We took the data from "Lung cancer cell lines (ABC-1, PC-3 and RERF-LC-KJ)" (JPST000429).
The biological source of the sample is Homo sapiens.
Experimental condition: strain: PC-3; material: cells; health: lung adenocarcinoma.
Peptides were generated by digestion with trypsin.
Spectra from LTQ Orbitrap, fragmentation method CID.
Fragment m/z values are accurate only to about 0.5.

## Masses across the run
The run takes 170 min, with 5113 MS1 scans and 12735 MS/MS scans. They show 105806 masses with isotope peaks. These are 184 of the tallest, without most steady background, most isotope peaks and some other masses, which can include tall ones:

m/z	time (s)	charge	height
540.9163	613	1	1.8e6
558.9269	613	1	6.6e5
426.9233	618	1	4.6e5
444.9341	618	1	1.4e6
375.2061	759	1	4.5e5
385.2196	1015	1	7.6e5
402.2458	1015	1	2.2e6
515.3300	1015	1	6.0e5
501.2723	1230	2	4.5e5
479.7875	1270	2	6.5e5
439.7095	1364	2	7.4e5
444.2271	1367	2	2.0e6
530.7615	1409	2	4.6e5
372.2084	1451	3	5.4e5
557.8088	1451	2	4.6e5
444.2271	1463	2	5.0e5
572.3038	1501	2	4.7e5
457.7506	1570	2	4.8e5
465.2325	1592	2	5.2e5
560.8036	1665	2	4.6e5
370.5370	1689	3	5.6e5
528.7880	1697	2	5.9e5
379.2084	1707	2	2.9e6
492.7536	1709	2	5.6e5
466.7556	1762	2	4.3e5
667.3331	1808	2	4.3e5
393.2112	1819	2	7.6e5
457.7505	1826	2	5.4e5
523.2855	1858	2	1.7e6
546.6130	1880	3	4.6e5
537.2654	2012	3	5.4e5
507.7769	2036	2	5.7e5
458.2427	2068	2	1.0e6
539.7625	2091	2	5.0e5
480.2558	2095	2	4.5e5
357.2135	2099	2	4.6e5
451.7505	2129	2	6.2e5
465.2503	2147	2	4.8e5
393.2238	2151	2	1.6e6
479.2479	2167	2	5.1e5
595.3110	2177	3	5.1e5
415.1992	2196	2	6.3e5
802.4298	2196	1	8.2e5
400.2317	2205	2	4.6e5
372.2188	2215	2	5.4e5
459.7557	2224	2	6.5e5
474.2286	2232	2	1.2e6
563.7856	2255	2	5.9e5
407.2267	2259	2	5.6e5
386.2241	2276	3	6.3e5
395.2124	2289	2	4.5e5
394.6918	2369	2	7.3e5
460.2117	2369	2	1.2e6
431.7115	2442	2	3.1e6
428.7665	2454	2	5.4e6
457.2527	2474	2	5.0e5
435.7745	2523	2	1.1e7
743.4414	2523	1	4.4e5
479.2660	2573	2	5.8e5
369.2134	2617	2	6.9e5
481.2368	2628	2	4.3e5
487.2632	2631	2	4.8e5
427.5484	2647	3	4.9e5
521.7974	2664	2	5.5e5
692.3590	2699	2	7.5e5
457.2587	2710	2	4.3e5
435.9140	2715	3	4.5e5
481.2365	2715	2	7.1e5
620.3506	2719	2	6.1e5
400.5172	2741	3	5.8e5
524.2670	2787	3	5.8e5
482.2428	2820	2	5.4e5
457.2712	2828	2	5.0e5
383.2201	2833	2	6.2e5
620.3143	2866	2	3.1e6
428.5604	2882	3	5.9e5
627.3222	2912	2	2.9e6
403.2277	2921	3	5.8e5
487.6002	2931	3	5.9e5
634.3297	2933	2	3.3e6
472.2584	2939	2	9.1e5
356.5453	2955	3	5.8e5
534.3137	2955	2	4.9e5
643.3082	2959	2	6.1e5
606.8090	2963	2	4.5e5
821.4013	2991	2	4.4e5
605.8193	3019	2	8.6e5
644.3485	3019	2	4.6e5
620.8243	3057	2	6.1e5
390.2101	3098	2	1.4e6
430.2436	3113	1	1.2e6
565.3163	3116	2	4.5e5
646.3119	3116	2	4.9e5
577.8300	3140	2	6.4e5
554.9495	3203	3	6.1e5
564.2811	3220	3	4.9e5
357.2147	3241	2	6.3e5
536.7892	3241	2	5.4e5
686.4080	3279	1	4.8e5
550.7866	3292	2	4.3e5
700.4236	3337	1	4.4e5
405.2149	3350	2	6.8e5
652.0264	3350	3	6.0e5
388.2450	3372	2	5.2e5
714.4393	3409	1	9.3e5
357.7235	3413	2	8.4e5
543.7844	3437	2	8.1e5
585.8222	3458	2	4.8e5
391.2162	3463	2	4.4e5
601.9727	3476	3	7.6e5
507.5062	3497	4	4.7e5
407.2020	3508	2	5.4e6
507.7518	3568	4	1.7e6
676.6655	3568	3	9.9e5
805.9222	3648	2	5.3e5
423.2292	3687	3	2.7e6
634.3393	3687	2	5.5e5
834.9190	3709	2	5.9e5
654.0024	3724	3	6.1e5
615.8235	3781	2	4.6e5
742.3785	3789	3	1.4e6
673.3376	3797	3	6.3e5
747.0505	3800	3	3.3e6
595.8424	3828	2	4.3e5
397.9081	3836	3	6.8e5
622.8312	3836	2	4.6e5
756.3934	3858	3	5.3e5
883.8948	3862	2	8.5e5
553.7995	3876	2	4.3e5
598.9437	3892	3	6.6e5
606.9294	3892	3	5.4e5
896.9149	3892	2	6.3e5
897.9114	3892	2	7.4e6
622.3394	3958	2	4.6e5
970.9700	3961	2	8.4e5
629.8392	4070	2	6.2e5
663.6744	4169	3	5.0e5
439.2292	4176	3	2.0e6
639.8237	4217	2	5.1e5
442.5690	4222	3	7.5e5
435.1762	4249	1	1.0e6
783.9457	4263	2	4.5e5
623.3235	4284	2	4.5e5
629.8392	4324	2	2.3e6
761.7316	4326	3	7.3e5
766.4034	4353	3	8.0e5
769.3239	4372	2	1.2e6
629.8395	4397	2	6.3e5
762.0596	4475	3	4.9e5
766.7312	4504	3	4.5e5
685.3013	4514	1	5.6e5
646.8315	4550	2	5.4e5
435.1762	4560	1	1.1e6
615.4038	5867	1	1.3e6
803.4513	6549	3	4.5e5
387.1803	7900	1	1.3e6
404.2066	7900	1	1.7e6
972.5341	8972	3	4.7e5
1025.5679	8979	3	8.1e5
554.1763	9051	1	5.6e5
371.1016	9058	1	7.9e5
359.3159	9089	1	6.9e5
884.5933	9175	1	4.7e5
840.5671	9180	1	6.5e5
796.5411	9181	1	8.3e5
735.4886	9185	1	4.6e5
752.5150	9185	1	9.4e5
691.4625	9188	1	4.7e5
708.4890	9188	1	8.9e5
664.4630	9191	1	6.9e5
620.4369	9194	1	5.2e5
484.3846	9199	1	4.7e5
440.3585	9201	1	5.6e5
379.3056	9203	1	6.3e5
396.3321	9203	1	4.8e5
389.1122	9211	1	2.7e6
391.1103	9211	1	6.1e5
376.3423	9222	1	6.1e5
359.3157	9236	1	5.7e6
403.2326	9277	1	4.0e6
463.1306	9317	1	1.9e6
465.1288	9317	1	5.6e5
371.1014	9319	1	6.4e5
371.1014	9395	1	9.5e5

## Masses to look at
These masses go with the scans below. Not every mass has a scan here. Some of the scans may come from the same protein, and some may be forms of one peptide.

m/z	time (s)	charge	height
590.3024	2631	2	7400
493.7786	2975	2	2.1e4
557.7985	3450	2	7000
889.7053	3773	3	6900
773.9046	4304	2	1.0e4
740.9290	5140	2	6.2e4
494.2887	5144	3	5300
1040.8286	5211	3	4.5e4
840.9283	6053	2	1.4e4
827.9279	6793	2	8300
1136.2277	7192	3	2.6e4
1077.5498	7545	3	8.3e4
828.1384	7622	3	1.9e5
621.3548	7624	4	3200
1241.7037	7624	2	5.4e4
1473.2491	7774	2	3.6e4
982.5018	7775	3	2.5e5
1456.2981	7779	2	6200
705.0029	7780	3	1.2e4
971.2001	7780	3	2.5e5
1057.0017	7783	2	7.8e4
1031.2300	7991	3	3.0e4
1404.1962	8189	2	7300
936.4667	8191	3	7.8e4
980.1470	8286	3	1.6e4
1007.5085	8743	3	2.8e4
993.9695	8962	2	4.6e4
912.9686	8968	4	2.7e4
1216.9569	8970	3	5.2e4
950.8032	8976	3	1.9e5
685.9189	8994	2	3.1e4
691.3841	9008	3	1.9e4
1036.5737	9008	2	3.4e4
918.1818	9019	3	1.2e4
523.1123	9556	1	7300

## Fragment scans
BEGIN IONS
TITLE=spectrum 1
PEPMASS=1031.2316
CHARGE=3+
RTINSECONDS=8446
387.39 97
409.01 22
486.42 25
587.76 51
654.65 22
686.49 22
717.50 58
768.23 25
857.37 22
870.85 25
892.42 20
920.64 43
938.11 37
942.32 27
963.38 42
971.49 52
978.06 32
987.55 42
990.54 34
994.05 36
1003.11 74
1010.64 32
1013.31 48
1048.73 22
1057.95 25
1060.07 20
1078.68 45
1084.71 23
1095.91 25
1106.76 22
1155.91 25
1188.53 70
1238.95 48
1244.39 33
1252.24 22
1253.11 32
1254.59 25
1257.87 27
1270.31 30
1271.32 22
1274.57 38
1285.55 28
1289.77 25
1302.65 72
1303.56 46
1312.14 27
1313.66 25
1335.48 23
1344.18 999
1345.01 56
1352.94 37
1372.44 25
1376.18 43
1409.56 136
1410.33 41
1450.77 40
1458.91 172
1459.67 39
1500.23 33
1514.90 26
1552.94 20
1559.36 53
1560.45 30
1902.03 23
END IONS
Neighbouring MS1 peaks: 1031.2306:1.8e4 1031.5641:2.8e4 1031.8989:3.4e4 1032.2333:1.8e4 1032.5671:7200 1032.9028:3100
Putative IDs:
1. [+43.0058]-IAIFGATGQTGLTTLAQAVQAGYEVTVLVR (35%)
2. other (65%)
From: Flavin reductase (NADPH) (BLVRB, P30043), if the peptide is right
Fragment matches: 387.39 = y(3), 486.42 = y(4), 686.49 = y(6), 717.50 = b(7), 920.64 = b(19)-H2O²⁺, 1048.73 = b(22)-H2O²⁺, 1095.91 = y(21)²⁺, 1106.76 = y(10), 1188.53 = y(23)²⁺, 1238.95 = y(24)²⁺, 1244.39 = b(25)-H2O²⁺, 1344.18 = b(27)-H2O²⁺, 1409.56 = b(28)²⁺, 1458.91 = b(29)²⁺ or y(29)-H2O²⁺, 1514.90 = y(14)-H2O

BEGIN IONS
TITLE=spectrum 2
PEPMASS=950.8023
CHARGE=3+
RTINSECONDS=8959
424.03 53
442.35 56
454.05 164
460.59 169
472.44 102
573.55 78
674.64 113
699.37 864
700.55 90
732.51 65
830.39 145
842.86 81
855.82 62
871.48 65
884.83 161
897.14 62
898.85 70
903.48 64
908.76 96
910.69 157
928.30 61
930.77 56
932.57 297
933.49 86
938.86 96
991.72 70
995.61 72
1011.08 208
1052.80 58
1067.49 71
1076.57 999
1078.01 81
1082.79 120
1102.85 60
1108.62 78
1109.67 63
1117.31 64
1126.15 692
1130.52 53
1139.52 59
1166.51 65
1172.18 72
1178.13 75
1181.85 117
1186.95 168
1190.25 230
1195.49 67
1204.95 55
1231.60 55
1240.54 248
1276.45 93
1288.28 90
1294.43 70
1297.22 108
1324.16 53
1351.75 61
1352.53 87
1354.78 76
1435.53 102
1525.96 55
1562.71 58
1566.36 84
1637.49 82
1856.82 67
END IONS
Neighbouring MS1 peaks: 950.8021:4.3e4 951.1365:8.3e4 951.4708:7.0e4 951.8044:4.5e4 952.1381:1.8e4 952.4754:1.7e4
Putative IDs:
1. [+43.0058]-VDLTQVMDDEVFMAFASYATIILSK (90%)
From: Microsomal glutathione S-transferase 1 (MGST1, P10620)
Fragment matches: 442.35 = y(4)-H2O, 460.59 = y(4), 472.44 = b(4), 573.55 = y(5), 674.64 = y(6), 699.37 = b(6), 700.55 = b(6) isotope, 830.39 = b(7), 908.76 = y(8), 995.61 = y(9), 1011.08 = y(18)²⁺, 1076.57 = y(19)²⁺, 1117.31 = y(20)-H2O²⁺, 1126.15 = y(20)²⁺, 1130.52 = b(20)-H2O²⁺, 1139.52 = b(20)²⁺, 1190.25 = y(21)²⁺, 1240.54 = y(22)²⁺, 1288.28 = y(23)-H2O²⁺, 1297.22 = y(23)²⁺, 1352.53 = b(24)²⁺, 1354.78 = y(24)²⁺, 1435.53 = b(12)

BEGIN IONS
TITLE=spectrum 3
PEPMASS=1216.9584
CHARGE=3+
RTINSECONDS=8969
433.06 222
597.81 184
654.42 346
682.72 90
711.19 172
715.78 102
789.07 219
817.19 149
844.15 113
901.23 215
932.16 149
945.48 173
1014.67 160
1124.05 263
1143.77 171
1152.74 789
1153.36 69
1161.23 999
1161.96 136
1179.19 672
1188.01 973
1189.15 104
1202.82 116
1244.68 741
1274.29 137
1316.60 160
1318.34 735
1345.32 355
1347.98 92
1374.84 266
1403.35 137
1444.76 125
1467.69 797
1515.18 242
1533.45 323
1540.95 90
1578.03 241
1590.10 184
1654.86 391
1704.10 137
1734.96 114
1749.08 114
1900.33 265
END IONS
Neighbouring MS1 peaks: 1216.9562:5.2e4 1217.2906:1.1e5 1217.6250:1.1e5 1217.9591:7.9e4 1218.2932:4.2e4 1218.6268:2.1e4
Putative IDs:
1. [+43.0058]-ALLENMEGLFLAVDEIVDGGVILESDPQQVVHR (85%)
2. other (15%)
From: Coatomer subunit zeta-1 (COPZ1, P61923)
Fragment matches: 597.81 = y(10)²⁺, 654.42 = y(18)³⁺ or y(11)²⁺, 789.07 = y(14)²⁺, 817.19 = y(15)²⁺, 844.15 = b(7), 901.23 = b(8) or b(16)²⁺, 1152.74 = y(21)²⁺, 1161.23 = b(10), 1179.19 = y(32)³⁺ or y(22)-H2O²⁺, 1188.01 = y(22)²⁺, 1244.68 = y(23)²⁺, 1274.29 = b(11), 1318.34 = y(24)²⁺, 1345.32 = b(12), 1374.84 = y(25)²⁺, 1403.35 = y(26)²⁺, 1444.76 = b(13), 1467.69 = y(27)²⁺, 1533.45 = y(28)²⁺, 1590.10 = y(29)²⁺, 1654.86 = y(30)²⁺

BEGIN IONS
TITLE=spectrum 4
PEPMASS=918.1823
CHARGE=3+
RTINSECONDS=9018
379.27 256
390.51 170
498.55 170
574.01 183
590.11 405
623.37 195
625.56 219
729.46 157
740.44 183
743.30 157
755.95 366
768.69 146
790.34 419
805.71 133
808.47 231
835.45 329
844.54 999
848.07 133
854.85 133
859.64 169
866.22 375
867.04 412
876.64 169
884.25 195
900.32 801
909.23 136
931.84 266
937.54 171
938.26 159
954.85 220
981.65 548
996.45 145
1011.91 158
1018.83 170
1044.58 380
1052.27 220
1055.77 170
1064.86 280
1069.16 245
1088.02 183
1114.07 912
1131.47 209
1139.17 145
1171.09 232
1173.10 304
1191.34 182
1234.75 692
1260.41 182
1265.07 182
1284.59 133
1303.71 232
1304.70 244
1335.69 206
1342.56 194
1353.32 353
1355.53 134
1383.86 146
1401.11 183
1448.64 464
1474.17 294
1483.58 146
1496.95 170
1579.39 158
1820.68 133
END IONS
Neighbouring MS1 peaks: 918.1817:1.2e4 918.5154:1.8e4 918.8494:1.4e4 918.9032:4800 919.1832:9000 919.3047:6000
Putative IDs:
1. [+43.0058]-IQQLVQDIASLTLLEISDLNELLK (65%)
2. other (35%)
From: Large ribosomal subunit protein bL12m (MRPL12, P52815), if the peptide is right
Fragment matches: 625.56 = b(5), 729.46 = y(6), 790.34 = b(14)²⁺, 844.54 = y(7), 854.85 = b(15)²⁺, 981.65 = b(8), 1044.58 = y(9), 1055.77 = y(19)-H2O²⁺, 1064.86 = y(19)²⁺, 1069.16 = b(19)²⁺, 1114.07 = y(20)²⁺, 1171.09 = y(21)²⁺, 1234.75 = y(22)²⁺, 1303.71 = b(23)²⁺, 1335.69 = b(12)-H2O

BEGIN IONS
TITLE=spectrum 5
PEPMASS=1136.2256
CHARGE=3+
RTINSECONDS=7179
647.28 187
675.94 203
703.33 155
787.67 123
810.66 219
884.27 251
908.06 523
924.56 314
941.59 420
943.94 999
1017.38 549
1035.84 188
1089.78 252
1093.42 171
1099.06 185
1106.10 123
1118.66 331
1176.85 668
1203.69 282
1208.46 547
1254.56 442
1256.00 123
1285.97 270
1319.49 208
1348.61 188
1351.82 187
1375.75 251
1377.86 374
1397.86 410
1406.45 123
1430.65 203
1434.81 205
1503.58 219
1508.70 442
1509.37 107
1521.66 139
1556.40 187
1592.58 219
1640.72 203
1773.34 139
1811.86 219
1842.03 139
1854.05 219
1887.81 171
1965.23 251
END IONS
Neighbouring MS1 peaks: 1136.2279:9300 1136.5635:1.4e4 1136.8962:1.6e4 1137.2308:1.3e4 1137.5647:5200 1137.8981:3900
Putative IDs:
1. LENIWDETPLYFAPSSLFDLNFQAGFLMK (90%)
From: NAD(P)H dehydrogenase [quinone] 1 (NQO1, P15559)
Fragment matches: 908.06 = y(16)²⁺, 941.59 = y(8), 943.94 = y(17)²⁺, 1017.38 = y(18)²⁺, 1089.78 = y(19)-H2O²⁺, 1176.85 = b(20)²⁺, 1203.69 = y(21)²⁺, 1254.56 = y(22)²⁺, 1397.86 = b(24)-H2O²⁺, 1430.65 = y(12), 1503.58 = b(12)-H2O, 1508.70 = b(26)²⁺, 1521.66 = b(12), 1556.40 = b(27)-H2O²⁺, 1592.58 = b(13)

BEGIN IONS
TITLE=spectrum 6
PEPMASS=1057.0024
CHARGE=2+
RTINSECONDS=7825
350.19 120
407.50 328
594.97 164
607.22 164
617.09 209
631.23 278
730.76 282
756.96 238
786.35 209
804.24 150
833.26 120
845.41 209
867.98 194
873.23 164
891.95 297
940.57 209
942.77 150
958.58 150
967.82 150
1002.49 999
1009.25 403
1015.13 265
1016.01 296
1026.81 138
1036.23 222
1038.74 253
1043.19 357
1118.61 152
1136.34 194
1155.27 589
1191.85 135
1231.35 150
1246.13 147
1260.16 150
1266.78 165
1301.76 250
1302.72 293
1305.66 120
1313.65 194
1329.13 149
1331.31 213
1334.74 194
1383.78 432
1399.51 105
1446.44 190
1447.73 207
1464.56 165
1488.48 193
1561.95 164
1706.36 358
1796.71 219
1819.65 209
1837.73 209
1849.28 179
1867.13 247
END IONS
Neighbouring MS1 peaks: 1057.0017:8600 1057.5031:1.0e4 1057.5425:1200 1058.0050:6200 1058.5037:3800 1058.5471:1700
Putative IDs:
1. [+43.0058]-VIFDIVDLC[+57.0215]TTWEAMEK (85%)
2. other (15%)
From: Aldo-keto reductase family 1 member C3 (AKR1C3, P42330)
Fragment matches: 407.50 = y(3), 607.22 = y(5), 631.23 = b(5), 845.41 = b(7), 940.57 = b(8)-H2O, 958.58 = b(8), 1118.61 = b(9), 1155.27 = y(9), 1302.72 = b(11)-H2O, 1383.78 = y(11), 1464.56 = y(12)-H2O, 1837.73 = b(15)

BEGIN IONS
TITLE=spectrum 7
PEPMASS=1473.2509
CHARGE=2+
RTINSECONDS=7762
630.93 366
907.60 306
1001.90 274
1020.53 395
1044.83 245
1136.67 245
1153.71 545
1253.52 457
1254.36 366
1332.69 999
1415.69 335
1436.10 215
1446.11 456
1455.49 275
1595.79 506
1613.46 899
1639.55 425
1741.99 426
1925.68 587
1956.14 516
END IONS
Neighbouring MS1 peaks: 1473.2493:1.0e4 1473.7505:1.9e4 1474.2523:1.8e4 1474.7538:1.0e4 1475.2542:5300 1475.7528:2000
Putative IDs:
1. DQEVNFQEYVTFLGALALIYNEALKG (90%)
From: Protein S100-A6 (S100A6, P06703)
Fragment matches: 907.60 = y(8), 1020.53 = y(9), 1136.67 = b(9)-NH3, 1153.71 = b(9), 1332.69 = y(13), 1415.69 = y(25)²⁺, 1436.10 = b(25)²⁺, 1446.11 = y(14), 1595.79 = b(13)-H2O, 1741.99 = b(15), 1956.14 = y(18)

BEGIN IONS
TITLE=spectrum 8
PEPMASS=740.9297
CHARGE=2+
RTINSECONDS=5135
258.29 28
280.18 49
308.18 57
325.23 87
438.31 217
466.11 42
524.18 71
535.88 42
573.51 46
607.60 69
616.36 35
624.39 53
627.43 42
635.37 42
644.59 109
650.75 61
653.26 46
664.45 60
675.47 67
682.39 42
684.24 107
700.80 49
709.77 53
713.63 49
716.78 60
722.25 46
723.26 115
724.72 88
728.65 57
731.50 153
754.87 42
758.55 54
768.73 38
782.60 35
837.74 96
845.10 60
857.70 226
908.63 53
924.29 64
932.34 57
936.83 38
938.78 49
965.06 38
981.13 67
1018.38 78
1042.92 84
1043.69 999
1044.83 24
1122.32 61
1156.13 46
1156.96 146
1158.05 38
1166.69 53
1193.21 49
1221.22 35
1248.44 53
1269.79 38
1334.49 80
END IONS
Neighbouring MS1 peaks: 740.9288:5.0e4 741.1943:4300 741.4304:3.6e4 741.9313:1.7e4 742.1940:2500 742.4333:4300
Putative IDs:
1. NPILWNVADVVIK (99%)
From: Dolichyl-diphosphooligosaccharide--protein glycosyltransferase subunit 2 (RPN2, P04844)
Fragment matches: 308.18 = b(3)-NH3, 325.23 = b(3), 438.31 = b(4), 573.51 = y(5), 607.60 = b(5)-NH3, 624.39 = b(5), 627.43 = y(6)-NH3, 644.59 = y(6), 684.24 = y(12)²⁺, 837.74 = b(7), 857.70 = y(8), 908.63 = b(8), 1043.69 = y(9), 1044.83 = y(9) isotope, 1156.96 = y(10), 1158.05 = y(10) isotope, 1269.79 = y(11)

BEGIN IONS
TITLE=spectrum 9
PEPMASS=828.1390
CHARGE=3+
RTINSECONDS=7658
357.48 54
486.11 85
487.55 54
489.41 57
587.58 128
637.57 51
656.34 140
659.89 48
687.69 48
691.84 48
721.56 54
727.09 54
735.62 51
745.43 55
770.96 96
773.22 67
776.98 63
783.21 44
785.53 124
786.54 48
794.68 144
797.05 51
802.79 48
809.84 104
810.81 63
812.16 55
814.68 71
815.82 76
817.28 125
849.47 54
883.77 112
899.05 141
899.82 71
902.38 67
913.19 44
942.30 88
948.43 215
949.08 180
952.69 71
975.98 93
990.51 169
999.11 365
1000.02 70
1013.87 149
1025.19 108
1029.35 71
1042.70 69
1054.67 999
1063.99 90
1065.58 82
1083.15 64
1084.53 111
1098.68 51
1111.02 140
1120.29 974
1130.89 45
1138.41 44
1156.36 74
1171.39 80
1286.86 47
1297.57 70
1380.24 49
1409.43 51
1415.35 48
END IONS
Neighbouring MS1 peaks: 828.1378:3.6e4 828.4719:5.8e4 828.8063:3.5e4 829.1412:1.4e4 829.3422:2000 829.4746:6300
Putative IDs:
1. TALLDAAGVASLLTTAEVVVTEIPK (99%)
From: 60 kDa heat shock protein, mitochondrial (HSPD1, P10809)
Fragment matches: 486.11 = y(4) or b(11)²⁺, 587.58 = y(5), 656.34 = b(7), 735.62 = b(16)²⁺, 785.53 = y(7), 786.54 = y(7) isotope, 883.77 = b(10), 899.05 = b(19)²⁺, 948.43 = b(20)²⁺, 990.51 = b(21)-H2O²⁺ or b(21)-NH3²⁺, 999.11 = b(21)²⁺, 1013.87 = y(9), 1042.70 = y(21)²⁺, 1054.67 = b(22)-H2O²⁺, 1063.99 = b(22)²⁺, 1065.58 = b(12)-H2O, 1084.53 = y(10), 1120.29 = b(23)²⁺, 1286.86 = y(12)

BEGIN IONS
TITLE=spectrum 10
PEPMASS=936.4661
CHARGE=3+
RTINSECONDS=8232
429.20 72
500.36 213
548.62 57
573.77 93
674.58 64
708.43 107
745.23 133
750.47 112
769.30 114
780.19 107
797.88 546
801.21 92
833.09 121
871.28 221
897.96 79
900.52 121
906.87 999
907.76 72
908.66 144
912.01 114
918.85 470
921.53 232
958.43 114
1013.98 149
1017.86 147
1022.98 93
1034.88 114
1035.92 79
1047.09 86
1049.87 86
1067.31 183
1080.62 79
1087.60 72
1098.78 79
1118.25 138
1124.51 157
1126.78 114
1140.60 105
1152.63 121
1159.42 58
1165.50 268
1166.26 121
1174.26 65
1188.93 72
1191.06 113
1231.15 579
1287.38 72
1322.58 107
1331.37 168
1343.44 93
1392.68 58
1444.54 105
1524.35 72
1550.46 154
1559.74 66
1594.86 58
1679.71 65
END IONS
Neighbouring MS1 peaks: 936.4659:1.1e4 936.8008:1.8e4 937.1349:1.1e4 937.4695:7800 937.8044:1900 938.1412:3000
Compared with scan 2, the neutral mass is about 43.01 Da lighter. Recurring here: scan 2's y(6) and y(8). Shifted by that mass, divided by the ion's charge: that scan's b(4) to 429.20, b(12) to 1392.68, b(20)²⁺ to 1118.25, b(24)²⁺ to 1331.37.
Putative IDs:
1. VDLTQVMDDEVFMAFASYATIILSK (90%)
From: Microsomal glutathione S-transferase 1 (MGST1, P10620)
Fragment matches: 429.20 = b(4), 573.77 = y(5) or b(10)²⁺, 674.58 = y(6), 708.43 = y(13)²⁺, 797.88 = b(14)²⁺, 897.96 = b(16)-H2O²⁺, 906.87 = b(16)²⁺, 908.66 = y(8), 1022.98 = b(18)-H2O²⁺, 1118.25 = b(20)²⁺, 1231.15 = b(22)²⁺, 1331.37 = b(24)²⁺, 1392.68 = b(12), 1594.86 = b(14)

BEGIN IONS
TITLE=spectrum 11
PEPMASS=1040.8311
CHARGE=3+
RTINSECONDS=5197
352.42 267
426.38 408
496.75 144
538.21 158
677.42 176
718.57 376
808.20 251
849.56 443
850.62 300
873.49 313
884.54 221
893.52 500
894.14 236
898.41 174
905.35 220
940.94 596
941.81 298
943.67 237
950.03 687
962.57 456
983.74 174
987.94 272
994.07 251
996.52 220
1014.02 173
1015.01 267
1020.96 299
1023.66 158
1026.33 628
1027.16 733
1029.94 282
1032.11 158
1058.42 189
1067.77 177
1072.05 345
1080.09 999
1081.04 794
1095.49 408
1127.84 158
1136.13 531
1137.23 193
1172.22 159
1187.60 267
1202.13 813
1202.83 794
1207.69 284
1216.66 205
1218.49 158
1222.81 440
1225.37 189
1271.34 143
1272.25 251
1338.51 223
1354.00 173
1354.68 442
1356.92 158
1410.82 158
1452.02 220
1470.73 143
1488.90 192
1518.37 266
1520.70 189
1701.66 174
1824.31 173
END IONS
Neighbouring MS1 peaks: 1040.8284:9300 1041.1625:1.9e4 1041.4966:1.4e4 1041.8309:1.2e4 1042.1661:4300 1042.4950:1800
Putative IDs:
1. [+43.0058]-EELFQGDAFHQSDTHIFIIMGASGDLAK (30%)
2. other (70%)
From: Glucose-6-phosphate 1-dehydrogenase (G6PD, P11413), if the peptide is right
Fragment matches: 718.57 = y(8), 849.56 = y(9), 850.62 = y(9) isotope, 873.49 = b(23)³⁺, 884.54 = b(15)-H2O²⁺, 893.52 = b(15)²⁺, 940.94 = y(26)³⁺ or b(16)-H2O²⁺, 943.67 = y(18)-H2O²⁺, 950.03 = b(16)²⁺, 962.57 = y(10), 983.74 = y(27)³⁺, 1020.96 = y(19)²⁺, 1023.66 = b(17)²⁺, 1080.09 = b(18)²⁺, 1127.84 = b(19)-H2O²⁺, 1187.60 = y(22)²⁺, 1202.13 = b(20)²⁺, 1222.81 = y(12), 1271.34 = y(24)-H2O²⁺, 1338.51 = b(24)²⁺, 1354.00 = y(25)²⁺

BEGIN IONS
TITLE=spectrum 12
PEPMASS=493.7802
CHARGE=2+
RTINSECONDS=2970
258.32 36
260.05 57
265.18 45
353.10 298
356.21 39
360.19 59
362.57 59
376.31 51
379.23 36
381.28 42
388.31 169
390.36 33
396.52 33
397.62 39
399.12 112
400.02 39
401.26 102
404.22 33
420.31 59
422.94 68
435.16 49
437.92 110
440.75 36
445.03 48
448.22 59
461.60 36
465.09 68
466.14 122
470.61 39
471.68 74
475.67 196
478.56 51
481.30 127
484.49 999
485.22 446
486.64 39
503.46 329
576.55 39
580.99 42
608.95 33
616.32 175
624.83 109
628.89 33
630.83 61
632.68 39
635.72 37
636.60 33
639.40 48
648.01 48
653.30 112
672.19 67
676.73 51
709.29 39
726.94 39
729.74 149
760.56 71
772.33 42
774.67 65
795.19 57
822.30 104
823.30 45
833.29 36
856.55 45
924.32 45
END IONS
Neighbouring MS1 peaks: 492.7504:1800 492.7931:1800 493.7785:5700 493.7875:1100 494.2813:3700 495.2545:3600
Putative IDs:
1. EQILDQLK (98%)
From: Intermembrane lipid transfer protein VPS13C (VPS13C, Q709C8)
Fragment matches: 258.32 = b(2), 388.31 = y(3), 484.49 = b(4), 485.22 = p-H2O²⁺, 503.46 = y(4), 616.32 = y(5), 729.74 = y(6)

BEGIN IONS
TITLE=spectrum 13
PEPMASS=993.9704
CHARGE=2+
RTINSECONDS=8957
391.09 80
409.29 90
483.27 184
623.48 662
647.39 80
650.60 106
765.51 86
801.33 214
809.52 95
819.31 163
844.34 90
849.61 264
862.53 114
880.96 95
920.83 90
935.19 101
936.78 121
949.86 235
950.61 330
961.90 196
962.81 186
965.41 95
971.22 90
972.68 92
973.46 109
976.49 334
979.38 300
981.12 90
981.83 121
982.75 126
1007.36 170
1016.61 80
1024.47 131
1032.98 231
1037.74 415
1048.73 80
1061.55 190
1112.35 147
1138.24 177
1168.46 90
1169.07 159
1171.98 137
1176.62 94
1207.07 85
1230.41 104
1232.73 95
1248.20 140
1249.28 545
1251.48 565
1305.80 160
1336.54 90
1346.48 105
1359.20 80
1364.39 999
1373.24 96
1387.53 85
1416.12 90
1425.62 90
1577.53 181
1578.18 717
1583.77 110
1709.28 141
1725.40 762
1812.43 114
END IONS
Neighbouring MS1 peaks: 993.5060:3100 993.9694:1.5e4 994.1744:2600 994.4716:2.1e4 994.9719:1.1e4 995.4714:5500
Putative IDs:
1. [+43.0058]-MTELETAMGMIIDVFSR (90%)
From: Protein S100-P (S100P, P25815)
Fragment matches: 391.09 = y(3)-H2O, 409.29 = y(3), 623.48 = y(5), 647.39 = b(5), 801.33 = b(7)-H2O, 819.31 = b(7), 849.61 = y(7), 950.61 = b(8), 1007.36 = b(9), 1037.74 = y(9), 1138.24 = b(10), 1168.46 = y(10), 1251.48 = b(11), 1346.48 = b(12)-H2O, 1364.39 = b(12)

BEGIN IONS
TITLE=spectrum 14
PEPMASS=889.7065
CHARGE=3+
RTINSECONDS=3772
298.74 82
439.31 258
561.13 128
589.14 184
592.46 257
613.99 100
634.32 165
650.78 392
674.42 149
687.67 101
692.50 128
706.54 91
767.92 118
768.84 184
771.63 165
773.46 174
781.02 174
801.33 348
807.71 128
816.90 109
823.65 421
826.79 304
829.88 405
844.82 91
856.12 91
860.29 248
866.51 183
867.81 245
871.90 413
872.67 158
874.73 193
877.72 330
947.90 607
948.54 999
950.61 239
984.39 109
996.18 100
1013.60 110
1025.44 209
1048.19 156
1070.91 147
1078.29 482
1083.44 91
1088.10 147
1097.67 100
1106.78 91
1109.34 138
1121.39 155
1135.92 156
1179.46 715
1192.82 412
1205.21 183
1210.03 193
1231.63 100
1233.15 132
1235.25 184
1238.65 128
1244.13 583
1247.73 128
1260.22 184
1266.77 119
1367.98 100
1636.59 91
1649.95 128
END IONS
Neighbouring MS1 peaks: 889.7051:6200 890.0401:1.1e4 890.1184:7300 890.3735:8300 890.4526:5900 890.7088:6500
Putative IDs:
1. NLHYFNSDSFASHPNYPYSDEY (90%)
From: Aldo-keto reductase family 1 member C3 (AKR1C3, P42330)
Fragment matches: 692.50 = b(12)²⁺, 773.46 = y(6), 866.51 = b(15)²⁺, 947.90 = b(16)²⁺, 1070.91 = y(18)²⁺, 1078.29 = b(18)²⁺ or b(9), 1121.39 = b(19)²⁺, 1179.46 = b(20)²⁺

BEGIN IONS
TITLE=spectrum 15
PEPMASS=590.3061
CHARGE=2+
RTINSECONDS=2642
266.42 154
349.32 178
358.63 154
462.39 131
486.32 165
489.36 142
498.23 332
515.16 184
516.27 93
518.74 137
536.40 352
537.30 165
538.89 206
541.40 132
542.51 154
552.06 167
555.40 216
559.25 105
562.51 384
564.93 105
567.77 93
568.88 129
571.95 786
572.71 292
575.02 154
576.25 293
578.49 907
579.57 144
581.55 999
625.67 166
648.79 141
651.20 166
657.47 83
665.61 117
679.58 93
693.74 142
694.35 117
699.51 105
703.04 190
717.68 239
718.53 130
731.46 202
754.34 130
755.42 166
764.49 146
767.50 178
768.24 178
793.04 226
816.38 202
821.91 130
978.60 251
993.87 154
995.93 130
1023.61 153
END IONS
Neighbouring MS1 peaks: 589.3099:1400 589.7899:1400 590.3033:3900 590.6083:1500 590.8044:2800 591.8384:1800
Putative IDs: unidentified

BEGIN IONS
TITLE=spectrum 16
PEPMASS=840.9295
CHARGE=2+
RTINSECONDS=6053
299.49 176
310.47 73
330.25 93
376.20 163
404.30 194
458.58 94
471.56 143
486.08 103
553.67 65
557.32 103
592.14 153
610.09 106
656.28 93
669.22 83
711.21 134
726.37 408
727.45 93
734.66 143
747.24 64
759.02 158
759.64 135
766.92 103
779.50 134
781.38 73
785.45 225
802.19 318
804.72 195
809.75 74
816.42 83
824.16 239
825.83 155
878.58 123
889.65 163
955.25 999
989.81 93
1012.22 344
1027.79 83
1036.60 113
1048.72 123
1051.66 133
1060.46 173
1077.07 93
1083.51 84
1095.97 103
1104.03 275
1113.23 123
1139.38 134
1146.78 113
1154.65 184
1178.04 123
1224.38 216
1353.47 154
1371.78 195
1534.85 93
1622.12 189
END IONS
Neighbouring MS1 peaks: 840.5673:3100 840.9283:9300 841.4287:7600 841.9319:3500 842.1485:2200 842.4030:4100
Putative IDs:
1. [+43.0058]-MIVVLGEIGGTEEYK (90%)
From: ATP-citrate synthase (ACLY, P53396)
Fragment matches: 310.47 = y(2), 486.08 = b(4), 656.28 = b(6), 669.22 = y(5), 726.37 = y(6), 727.45 = y(6) isotope, 785.45 = b(7), 955.25 = b(9), 1371.78 = b(13), 1534.85 = b(14)

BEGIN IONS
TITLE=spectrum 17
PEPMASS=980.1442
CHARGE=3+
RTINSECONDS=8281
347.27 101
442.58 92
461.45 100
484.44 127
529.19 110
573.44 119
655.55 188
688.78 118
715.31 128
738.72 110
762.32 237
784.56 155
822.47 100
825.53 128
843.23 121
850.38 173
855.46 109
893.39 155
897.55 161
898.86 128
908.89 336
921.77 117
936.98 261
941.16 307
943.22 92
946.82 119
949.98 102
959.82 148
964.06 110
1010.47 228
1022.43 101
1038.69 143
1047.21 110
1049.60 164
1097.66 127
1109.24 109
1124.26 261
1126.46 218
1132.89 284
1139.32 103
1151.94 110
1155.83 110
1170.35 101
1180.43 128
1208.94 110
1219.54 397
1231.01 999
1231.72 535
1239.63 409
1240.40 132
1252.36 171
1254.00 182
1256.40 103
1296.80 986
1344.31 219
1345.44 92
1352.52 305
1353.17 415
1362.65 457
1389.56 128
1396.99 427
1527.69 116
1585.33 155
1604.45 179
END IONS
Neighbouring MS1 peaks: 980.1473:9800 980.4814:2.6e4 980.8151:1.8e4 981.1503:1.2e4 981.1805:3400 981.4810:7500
Relative to scan 10, this peptide measures about 131.03 Da heavier. Shared peaks include that scan's y(8). Shifted by that mass, divided by the ion's charge: that scan's b(22)²⁺ to 1296.80 (b(23)²⁺ here), b(24)²⁺ to 1396.99 (b(25)²⁺ here).
Putative IDs:
1. MVDLTQVMDDEVFMAFASYATIILSK (60%)
2. other (40%)
From: Microsomal glutathione S-transferase 1 (MGST1, P10620), if the peptide is right
Fragment matches: 347.27 = y(3), 573.44 = y(5), 762.32 = b(13)²⁺, 908.89 = y(8), 936.98 = b(16)²⁺, 1049.60 = y(10)-NH3, 1097.66 = b(19)²⁺, 1124.26 = b(20)-H2O²⁺, 1126.46 = y(20)²⁺, 1132.89 = b(20)²⁺, 1231.01 = b(22)-H2O²⁺, 1296.80 = b(23)²⁺, 1344.31 = b(24)-H2O²⁺, 1353.17 = b(24)²⁺, 1396.99 = b(25)²⁺

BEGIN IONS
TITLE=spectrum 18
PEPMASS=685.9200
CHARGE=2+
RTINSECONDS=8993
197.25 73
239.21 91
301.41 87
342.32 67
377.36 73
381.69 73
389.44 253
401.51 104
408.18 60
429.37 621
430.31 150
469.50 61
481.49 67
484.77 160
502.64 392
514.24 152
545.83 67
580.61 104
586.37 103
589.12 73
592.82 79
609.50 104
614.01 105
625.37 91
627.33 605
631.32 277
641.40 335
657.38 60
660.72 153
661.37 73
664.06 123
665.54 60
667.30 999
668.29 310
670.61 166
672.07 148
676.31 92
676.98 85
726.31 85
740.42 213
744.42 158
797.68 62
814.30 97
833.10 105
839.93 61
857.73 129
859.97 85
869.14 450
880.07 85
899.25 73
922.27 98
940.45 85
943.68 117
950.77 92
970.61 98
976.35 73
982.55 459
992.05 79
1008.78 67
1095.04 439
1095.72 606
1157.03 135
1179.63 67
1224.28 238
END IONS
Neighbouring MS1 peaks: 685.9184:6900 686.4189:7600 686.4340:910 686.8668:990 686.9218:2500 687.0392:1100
Putative IDs:
1. [+43.0058]-MIIIIIEIIEK (90%)
From: Plectin (PLEC, Q15149)
Fragment matches: 389.44 = y(3), 429.37 = y(7)²⁺, 514.24 = b(4), 627.33 = b(5), 631.32 = y(5), 676.98 = p-H2O²⁺, 726.31 = y(6)-H2O, 740.42 = b(6), 744.42 = y(6), 857.73 = y(7), 970.61 = y(8), 982.55 = b(8), 1095.72 = b(9), 1179.63 = y(10)-NH3

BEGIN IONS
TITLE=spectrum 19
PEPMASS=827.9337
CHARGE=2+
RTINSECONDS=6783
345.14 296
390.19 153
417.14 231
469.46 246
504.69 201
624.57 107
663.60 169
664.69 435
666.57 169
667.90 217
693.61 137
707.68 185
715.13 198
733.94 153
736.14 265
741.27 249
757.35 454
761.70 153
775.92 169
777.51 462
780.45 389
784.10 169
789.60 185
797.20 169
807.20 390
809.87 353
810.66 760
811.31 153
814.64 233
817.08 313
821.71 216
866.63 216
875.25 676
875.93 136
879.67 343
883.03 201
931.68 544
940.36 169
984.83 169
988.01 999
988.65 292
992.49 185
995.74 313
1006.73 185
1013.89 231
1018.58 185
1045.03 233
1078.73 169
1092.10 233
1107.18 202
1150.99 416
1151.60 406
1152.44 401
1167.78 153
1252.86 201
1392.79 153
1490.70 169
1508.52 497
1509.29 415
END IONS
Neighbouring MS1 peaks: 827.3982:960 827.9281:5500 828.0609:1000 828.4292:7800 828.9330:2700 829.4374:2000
Putative IDs:
1. [+43.0058]-GMGGAFVLVLYDEIK (45%)
2. [+43.0058]-GMGGAFVLVLYDELK (45%)
These differ only by I and L, which have the same mass.
From: ADP/ATP translocase 1 (SLC25A4, P12235) (or a close relative)
Fragment matches (first sequence): 417.14 = b(5), 780.45 = y(6), 875.25 = b(9), 879.67 = y(7), 988.65 = b(10), 992.49 = y(8), 1151.60 = b(11), 1490.70 = b(14)-H2O

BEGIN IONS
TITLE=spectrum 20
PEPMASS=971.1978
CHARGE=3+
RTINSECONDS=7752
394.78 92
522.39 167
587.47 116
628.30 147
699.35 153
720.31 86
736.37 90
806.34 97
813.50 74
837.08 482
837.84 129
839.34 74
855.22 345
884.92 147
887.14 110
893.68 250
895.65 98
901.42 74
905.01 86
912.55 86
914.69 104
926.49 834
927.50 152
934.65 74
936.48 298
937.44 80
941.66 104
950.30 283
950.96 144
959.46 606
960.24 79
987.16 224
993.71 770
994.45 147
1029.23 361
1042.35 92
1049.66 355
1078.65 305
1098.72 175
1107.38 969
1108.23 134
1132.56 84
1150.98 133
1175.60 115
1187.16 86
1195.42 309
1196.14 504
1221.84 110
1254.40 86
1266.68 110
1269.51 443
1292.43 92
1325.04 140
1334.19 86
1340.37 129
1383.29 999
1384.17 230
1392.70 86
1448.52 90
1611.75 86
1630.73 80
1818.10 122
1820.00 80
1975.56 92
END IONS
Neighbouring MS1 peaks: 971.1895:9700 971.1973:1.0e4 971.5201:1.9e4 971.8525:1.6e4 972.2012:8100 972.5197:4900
Putative IDs:
1. [+43.0058]-TALLDAAGVASLLTTAEVVVTEIPKEEK (85%)
2. other (15%)
From: 60 kDa heat shock protein, mitochondrial (HSPD1, P10809)
Fragment matches: 628.30 = b(6), 699.35 = b(7), 837.08 = y(15)²⁺, 855.22 = b(9), 893.68 = y(16)²⁺, 926.49 = b(10), 927.50 = b(10) isotope, 950.30 = y(17)²⁺, 993.71 = y(18)²⁺, 1029.23 = y(19)²⁺, 1078.65 = y(20)²⁺, 1107.38 = y(21)²⁺, 1132.56 = b(23)-H2O²⁺, 1254.40 = b(25)²⁺, 1292.43 = y(25)²⁺, 1383.29 = b(27)²⁺

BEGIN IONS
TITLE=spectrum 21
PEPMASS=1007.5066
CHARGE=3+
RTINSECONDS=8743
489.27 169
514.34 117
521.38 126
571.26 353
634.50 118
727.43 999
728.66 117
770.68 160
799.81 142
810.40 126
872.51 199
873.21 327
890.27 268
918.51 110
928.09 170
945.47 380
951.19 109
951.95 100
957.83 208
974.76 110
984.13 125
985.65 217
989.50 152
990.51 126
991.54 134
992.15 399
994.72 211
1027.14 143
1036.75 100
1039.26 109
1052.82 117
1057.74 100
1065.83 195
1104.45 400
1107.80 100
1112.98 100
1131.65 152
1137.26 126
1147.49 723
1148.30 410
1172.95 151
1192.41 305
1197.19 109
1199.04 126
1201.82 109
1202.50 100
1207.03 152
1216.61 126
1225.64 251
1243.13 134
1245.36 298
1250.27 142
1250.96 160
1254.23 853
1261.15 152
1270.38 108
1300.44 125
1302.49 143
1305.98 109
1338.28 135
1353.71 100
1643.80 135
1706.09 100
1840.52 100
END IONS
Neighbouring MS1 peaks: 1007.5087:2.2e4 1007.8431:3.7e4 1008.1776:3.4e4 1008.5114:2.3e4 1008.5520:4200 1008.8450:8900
Putative IDs:
1. [+43.0058]-LDELGGVYLQFEEGLETTALFVAATYK (40%)
2. other (60%)
From: Dolichyl-diphosphooligosaccharide--protein glycosyltransferase subunit 2 (RPN2, P04844), if the peptide is right
Fragment matches: 514.34 = b(4), 571.26 = b(5), 727.43 = b(7), 890.27 = b(8), 918.51 = b(16)²⁺, 945.47 = y(17)²⁺, 1131.65 = b(10), 1147.49 = y(20)²⁺, 1197.19 = y(21)²⁺, 1225.64 = y(22)²⁺ or b(22)-H2O²⁺, 1245.36 = y(23)-H2O²⁺, 1254.23 = y(23)²⁺, 1261.15 = b(23)-H2O²⁺, 1270.38 = b(23)²⁺, 1305.98 = b(24)²⁺

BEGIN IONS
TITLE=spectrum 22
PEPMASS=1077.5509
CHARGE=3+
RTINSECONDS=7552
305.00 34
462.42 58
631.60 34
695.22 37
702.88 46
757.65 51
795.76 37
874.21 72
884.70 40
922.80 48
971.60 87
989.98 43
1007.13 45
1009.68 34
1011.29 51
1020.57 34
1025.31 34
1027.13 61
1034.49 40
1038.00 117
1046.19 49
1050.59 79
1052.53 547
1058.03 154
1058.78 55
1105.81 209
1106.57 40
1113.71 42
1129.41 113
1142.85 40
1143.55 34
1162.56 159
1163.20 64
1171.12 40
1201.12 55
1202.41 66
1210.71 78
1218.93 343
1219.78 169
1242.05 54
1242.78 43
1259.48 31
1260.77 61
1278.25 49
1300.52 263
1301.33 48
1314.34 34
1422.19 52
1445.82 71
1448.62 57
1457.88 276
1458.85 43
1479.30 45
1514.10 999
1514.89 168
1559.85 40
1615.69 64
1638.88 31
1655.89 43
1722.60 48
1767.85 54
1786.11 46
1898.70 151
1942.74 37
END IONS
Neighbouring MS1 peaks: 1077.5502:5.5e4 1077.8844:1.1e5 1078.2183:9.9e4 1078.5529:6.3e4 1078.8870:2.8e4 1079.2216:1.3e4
Putative IDs:
1. [+43.0058]-NKDQEVNFQEYVTFLGALALIYNEALKG (30%)
2. other (70%)
From: Protein S100-A6 (S100A6, P06703), if the peptide is right
Fragment matches: 1020.57 = y(9), 1025.31 = y(27)³⁺, 1052.53 = b(27)³⁺, 1105.81 = b(19)²⁺, 1129.41 = b(9)-NH3, 1162.56 = b(20)²⁺, 1218.93 = b(21)²⁺, 1278.25 = y(23)-H2O²⁺, 1300.52 = b(22)²⁺, 1422.19 = b(24)²⁺, 1445.82 = y(14), 1457.88 = b(25)²⁺, 1514.10 = b(26)²⁺, 1638.88 = b(13), 1767.85 = b(14)-H2O, 1898.70 = b(15)

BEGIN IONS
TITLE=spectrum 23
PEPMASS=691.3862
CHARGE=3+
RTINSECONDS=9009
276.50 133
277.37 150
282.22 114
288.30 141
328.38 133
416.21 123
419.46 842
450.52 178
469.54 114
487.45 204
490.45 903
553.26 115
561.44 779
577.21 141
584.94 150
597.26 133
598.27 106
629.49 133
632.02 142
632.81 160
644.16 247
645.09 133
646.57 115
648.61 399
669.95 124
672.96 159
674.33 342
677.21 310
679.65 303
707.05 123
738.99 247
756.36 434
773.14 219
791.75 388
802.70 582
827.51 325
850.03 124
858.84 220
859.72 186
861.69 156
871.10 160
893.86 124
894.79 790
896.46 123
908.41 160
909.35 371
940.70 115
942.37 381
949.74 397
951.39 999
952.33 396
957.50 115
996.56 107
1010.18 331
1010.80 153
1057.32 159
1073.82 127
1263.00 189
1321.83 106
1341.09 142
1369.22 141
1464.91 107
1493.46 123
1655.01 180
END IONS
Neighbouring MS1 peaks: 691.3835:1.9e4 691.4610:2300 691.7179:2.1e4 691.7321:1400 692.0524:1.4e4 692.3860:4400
Putative IDs:
1. [+43.0058]-QLALEVIVTLSETAAAMLR (85%)
2. other (15%)
From: Importin-5 (IPO5, O00410)
Fragment matches: 288.30 = y(2), 328.38 = a(3), 419.46 = y(3), 469.54 = b(4), 490.45 = y(4), 561.44 = y(5), 597.26 = b(11)-H2O²⁺, 632.02 = y(12)²⁺, 679.65 = y(13)-H2O²⁺ or b(6)-H2O, 756.36 = b(14)²⁺, 802.70 = y(15)²⁺, 827.51 = b(16)²⁺, 894.79 = y(17)²⁺, 940.70 = b(18)-H2O²⁺, 942.37 = y(18)-H2O²⁺, 949.74 = b(18)²⁺ or y(9), 951.39 = y(18)²⁺, 1010.80 = b(9), 1263.00 = y(12), 1321.83 = b(12)-H2O

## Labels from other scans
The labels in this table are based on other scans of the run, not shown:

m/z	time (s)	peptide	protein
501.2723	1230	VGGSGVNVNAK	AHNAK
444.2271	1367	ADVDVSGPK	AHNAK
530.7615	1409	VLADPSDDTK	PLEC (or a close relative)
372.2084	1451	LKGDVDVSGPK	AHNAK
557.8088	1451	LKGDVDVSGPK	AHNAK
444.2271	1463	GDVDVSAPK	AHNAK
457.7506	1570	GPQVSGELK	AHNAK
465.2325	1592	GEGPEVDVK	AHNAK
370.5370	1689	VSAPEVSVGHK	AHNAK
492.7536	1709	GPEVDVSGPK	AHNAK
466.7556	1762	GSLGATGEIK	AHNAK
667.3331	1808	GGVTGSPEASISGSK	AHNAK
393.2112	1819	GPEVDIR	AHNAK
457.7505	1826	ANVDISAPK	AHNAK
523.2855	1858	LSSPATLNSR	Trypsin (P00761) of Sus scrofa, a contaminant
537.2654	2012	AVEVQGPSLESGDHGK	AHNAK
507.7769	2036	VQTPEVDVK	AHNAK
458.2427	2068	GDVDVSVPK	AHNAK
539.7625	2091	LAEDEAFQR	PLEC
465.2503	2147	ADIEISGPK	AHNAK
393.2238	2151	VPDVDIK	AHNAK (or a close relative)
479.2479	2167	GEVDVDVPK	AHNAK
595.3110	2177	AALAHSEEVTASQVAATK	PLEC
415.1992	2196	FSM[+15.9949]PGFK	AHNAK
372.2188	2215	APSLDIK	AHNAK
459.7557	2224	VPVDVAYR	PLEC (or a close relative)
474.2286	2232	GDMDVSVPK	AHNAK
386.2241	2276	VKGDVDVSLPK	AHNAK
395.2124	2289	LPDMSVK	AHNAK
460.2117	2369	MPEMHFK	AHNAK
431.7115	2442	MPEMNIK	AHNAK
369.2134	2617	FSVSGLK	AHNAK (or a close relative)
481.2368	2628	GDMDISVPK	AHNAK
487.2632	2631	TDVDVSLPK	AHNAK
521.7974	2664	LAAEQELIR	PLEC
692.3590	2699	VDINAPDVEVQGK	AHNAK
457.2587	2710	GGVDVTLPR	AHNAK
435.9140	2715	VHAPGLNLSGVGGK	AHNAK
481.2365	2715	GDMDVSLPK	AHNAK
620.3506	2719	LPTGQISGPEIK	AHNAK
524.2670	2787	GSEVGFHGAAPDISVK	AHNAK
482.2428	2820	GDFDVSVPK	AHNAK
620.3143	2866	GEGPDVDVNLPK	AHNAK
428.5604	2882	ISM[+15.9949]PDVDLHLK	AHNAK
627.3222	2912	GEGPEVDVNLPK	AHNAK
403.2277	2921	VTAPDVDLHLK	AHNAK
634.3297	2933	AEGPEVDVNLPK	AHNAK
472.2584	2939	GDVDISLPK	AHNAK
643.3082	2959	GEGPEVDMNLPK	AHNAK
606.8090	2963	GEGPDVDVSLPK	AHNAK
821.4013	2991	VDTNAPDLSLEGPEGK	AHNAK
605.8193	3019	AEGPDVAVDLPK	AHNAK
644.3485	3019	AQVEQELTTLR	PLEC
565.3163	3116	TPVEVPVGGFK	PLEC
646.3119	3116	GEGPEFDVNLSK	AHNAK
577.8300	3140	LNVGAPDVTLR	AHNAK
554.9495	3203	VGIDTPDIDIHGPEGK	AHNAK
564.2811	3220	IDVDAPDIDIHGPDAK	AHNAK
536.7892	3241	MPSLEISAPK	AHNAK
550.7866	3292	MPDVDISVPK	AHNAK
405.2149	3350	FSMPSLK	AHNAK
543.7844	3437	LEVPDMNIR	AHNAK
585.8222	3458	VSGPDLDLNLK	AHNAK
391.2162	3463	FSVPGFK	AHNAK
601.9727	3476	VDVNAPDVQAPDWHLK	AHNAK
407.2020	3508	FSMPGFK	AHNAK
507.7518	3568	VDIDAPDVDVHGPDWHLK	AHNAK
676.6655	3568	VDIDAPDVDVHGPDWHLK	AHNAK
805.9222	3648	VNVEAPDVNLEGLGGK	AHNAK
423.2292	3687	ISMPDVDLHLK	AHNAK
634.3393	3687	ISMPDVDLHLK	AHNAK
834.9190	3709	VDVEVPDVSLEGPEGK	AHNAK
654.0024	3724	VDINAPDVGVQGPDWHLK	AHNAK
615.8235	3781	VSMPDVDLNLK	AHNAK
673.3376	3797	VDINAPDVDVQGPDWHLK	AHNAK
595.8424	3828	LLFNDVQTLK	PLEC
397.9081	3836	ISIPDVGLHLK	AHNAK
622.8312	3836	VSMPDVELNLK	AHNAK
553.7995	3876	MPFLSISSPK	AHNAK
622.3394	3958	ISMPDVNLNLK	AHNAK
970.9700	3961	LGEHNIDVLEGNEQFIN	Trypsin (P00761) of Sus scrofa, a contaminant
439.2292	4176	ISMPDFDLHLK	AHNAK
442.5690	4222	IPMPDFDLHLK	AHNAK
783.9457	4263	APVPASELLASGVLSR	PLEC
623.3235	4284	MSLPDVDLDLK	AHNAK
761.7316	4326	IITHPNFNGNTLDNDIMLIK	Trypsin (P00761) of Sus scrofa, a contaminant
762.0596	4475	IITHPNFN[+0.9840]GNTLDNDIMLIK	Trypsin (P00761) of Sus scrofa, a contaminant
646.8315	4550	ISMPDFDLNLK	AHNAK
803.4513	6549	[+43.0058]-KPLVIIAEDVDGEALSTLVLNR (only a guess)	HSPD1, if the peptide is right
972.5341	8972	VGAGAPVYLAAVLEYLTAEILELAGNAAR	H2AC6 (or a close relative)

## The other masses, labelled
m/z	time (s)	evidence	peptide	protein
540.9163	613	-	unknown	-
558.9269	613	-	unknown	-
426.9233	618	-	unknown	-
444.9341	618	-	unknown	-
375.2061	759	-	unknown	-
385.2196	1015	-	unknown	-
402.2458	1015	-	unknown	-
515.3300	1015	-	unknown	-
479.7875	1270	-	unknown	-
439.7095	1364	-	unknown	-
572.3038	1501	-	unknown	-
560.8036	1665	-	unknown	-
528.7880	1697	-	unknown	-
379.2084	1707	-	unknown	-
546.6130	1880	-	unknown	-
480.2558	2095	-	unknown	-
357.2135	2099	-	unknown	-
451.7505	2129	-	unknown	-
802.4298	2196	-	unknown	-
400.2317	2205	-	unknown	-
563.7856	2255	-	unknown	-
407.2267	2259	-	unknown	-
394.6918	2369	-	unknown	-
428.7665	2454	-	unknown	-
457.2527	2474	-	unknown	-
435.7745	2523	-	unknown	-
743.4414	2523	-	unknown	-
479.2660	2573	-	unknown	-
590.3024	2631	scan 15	unknown	-
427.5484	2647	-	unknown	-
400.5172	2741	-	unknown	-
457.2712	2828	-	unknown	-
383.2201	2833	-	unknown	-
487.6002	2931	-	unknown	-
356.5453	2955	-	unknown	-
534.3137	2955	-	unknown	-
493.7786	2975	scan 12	EQILDQLK	VPS13C
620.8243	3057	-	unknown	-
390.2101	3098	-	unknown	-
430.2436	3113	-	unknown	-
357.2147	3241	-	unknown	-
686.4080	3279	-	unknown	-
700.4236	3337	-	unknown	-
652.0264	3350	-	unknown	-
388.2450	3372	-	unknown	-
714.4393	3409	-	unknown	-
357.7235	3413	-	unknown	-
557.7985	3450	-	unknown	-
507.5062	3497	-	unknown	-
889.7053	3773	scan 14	NLHYFNSDSFASHPNYPYSDEY	AKR1C3
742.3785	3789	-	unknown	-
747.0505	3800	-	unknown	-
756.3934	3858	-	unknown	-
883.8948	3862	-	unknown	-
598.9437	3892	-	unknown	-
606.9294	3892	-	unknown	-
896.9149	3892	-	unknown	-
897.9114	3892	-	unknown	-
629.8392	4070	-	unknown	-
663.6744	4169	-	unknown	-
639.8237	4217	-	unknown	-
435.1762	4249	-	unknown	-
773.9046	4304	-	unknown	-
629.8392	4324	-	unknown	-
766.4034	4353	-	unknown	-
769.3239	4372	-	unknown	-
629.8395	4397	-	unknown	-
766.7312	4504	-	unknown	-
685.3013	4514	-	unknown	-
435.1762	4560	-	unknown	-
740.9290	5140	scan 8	NPILWNVADVVIK	RPN2
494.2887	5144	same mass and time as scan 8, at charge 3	NPILWNVADVVIK	RPN2
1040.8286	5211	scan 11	[+43.0058]-EELFQGDAFHQSDTHIFIIMGASGDLAK (only a guess)	G6PD, if the peptide is right
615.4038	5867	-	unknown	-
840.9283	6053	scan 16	[+43.0058]-MIVVLGEIGGTEEYK	ACLY
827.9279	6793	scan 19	[+43.0058]-GMGGAFVLVLYDEIK (I or L uncertain)	SLC25A4 (or a close relative)
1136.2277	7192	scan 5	LENIWDETPLYFAPSSLFDLNFQAGFLMK	NQO1
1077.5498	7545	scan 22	[+43.0058]-NKDQEVNFQEYVTFLGALALIYNEALKG (only a guess)	S100A6, if the peptide is right
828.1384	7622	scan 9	TALLDAAGVASLLTTAEVVVTEIPK	HSPD1
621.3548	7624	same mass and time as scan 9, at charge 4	TALLDAAGVASLLTTAEVVVTEIPK	HSPD1
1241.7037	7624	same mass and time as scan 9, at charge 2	TALLDAAGVASLLTTAEVVVTEIPK	HSPD1
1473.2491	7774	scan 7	DQEVNFQEYVTFLGALALIYNEALKG	S100A6
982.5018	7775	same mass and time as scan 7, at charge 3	DQEVNFQEYVTFLGALALIYNEALKG	S100A6
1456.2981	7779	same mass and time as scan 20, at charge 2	[+43.0058]-TALLDAAGVASLLTTAEVVVTEIPKEEK	HSPD1
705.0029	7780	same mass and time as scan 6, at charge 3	[+43.0058]-VIFDIVDLC[+57.0215]TTWEAMEK	AKR1C3
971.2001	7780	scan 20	[+43.0058]-TALLDAAGVASLLTTAEVVVTEIPKEEK	HSPD1
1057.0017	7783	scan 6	[+43.0058]-VIFDIVDLC[+57.0215]TTWEAMEK	AKR1C3
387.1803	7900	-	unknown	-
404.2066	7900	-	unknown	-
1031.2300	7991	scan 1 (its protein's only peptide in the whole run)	[+43.0058]-IAIFGATGQTGLTTLAQAVQAGYEVTVLVR (only a guess)	BLVRB, if the peptide is right (rests on one peptide)
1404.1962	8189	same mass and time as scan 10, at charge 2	VDLTQVMDDEVFMAFASYATIILSK	MGST1
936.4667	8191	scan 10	VDLTQVMDDEVFMAFASYATIILSK	MGST1
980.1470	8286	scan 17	MVDLTQVMDDEVFMAFASYATIILSK (uncertain)	MGST1, if the peptide is right
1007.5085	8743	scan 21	[+43.0058]-LDELGGVYLQFEEGLETTALFVAATYK (only a guess)	RPN2, if the peptide is right
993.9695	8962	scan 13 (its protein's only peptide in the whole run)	[+43.0058]-MTELETAMGMIIDVFSR	S100P (rests on one peptide)
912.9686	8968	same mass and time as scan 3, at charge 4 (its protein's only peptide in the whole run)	[+43.0058]-ALLENMEGLFLAVDEIVDGGVILESDPQQVVHR	COPZ1 (rests on one peptide)
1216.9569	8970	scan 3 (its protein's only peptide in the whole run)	[+43.0058]-ALLENMEGLFLAVDEIVDGGVILESDPQQVVHR	COPZ1 (rests on one peptide)
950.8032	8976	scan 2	[+43.0058]-VDLTQVMDDEVFMAFASYATIILSK	MGST1
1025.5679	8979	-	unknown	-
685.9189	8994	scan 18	[+43.0058]-MIIIIIEIIEK	PLEC
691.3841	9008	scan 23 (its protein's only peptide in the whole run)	[+43.0058]-QLALEVIVTLSETAAAMLR	IPO5 (rests on one peptide)
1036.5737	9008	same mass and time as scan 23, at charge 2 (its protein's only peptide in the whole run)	[+43.0058]-QLALEVIVTLSETAAAMLR	IPO5 (rests on one peptide)
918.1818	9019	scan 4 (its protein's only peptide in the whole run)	[+43.0058]-IQQLVQDIASLTLLEISDLNELLK (uncertain)	MRPL12, if the peptide is right (rests on one peptide)
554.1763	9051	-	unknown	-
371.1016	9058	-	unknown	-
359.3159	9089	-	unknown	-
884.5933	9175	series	probably an ethoxylated polymer, one of a series 44.026 Da apart in neutral mass	-
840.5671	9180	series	probably an ethoxylated polymer, one of a series 44.026 Da apart in neutral mass	-
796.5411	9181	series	probably an ethoxylated polymer, one of a series 44.026 Da apart in neutral mass	-
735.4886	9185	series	probably an ethoxylated polymer, one of a series 44.026 Da apart in neutral mass	-
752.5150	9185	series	probably an ethoxylated polymer, one of a series 44.026 Da apart in neutral mass	-
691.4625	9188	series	probably an ethoxylated polymer, one of a series 44.026 Da apart in neutral mass	-
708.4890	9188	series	probably an ethoxylated polymer, one of a series 44.026 Da apart in neutral mass	-
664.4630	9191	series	probably an ethoxylated polymer, one of a series 44.026 Da apart in neutral mass	-
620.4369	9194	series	probably an ethoxylated polymer, one of a series 44.026 Da apart in neutral mass	-
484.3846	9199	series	probably an ethoxylated polymer, one of a series 44.026 Da apart in neutral mass	-
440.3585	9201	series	probably an ethoxylated polymer, one of a series 44.026 Da apart in neutral mass	-
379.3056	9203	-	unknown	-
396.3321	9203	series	probably an ethoxylated polymer, one of a series 44.026 Da apart in neutral mass	-
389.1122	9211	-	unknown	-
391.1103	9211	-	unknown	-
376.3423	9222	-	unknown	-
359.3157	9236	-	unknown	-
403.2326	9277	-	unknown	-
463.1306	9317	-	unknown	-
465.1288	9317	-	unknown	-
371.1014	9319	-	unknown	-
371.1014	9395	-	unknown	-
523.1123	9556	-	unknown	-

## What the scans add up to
- Scans 6 and 14: 2 peptides of Aldo-keto reductase family 1 member C3 (AKR1C3, P42330). These scans cover residues 137-153 and 302-323 of its 323 residues.
- Scans 9 and 20: 2 peptides of 60 kDa heat shock protein, mitochondrial (HSPD1, P10809). These scans cover residues 527-554 of its 573 residues.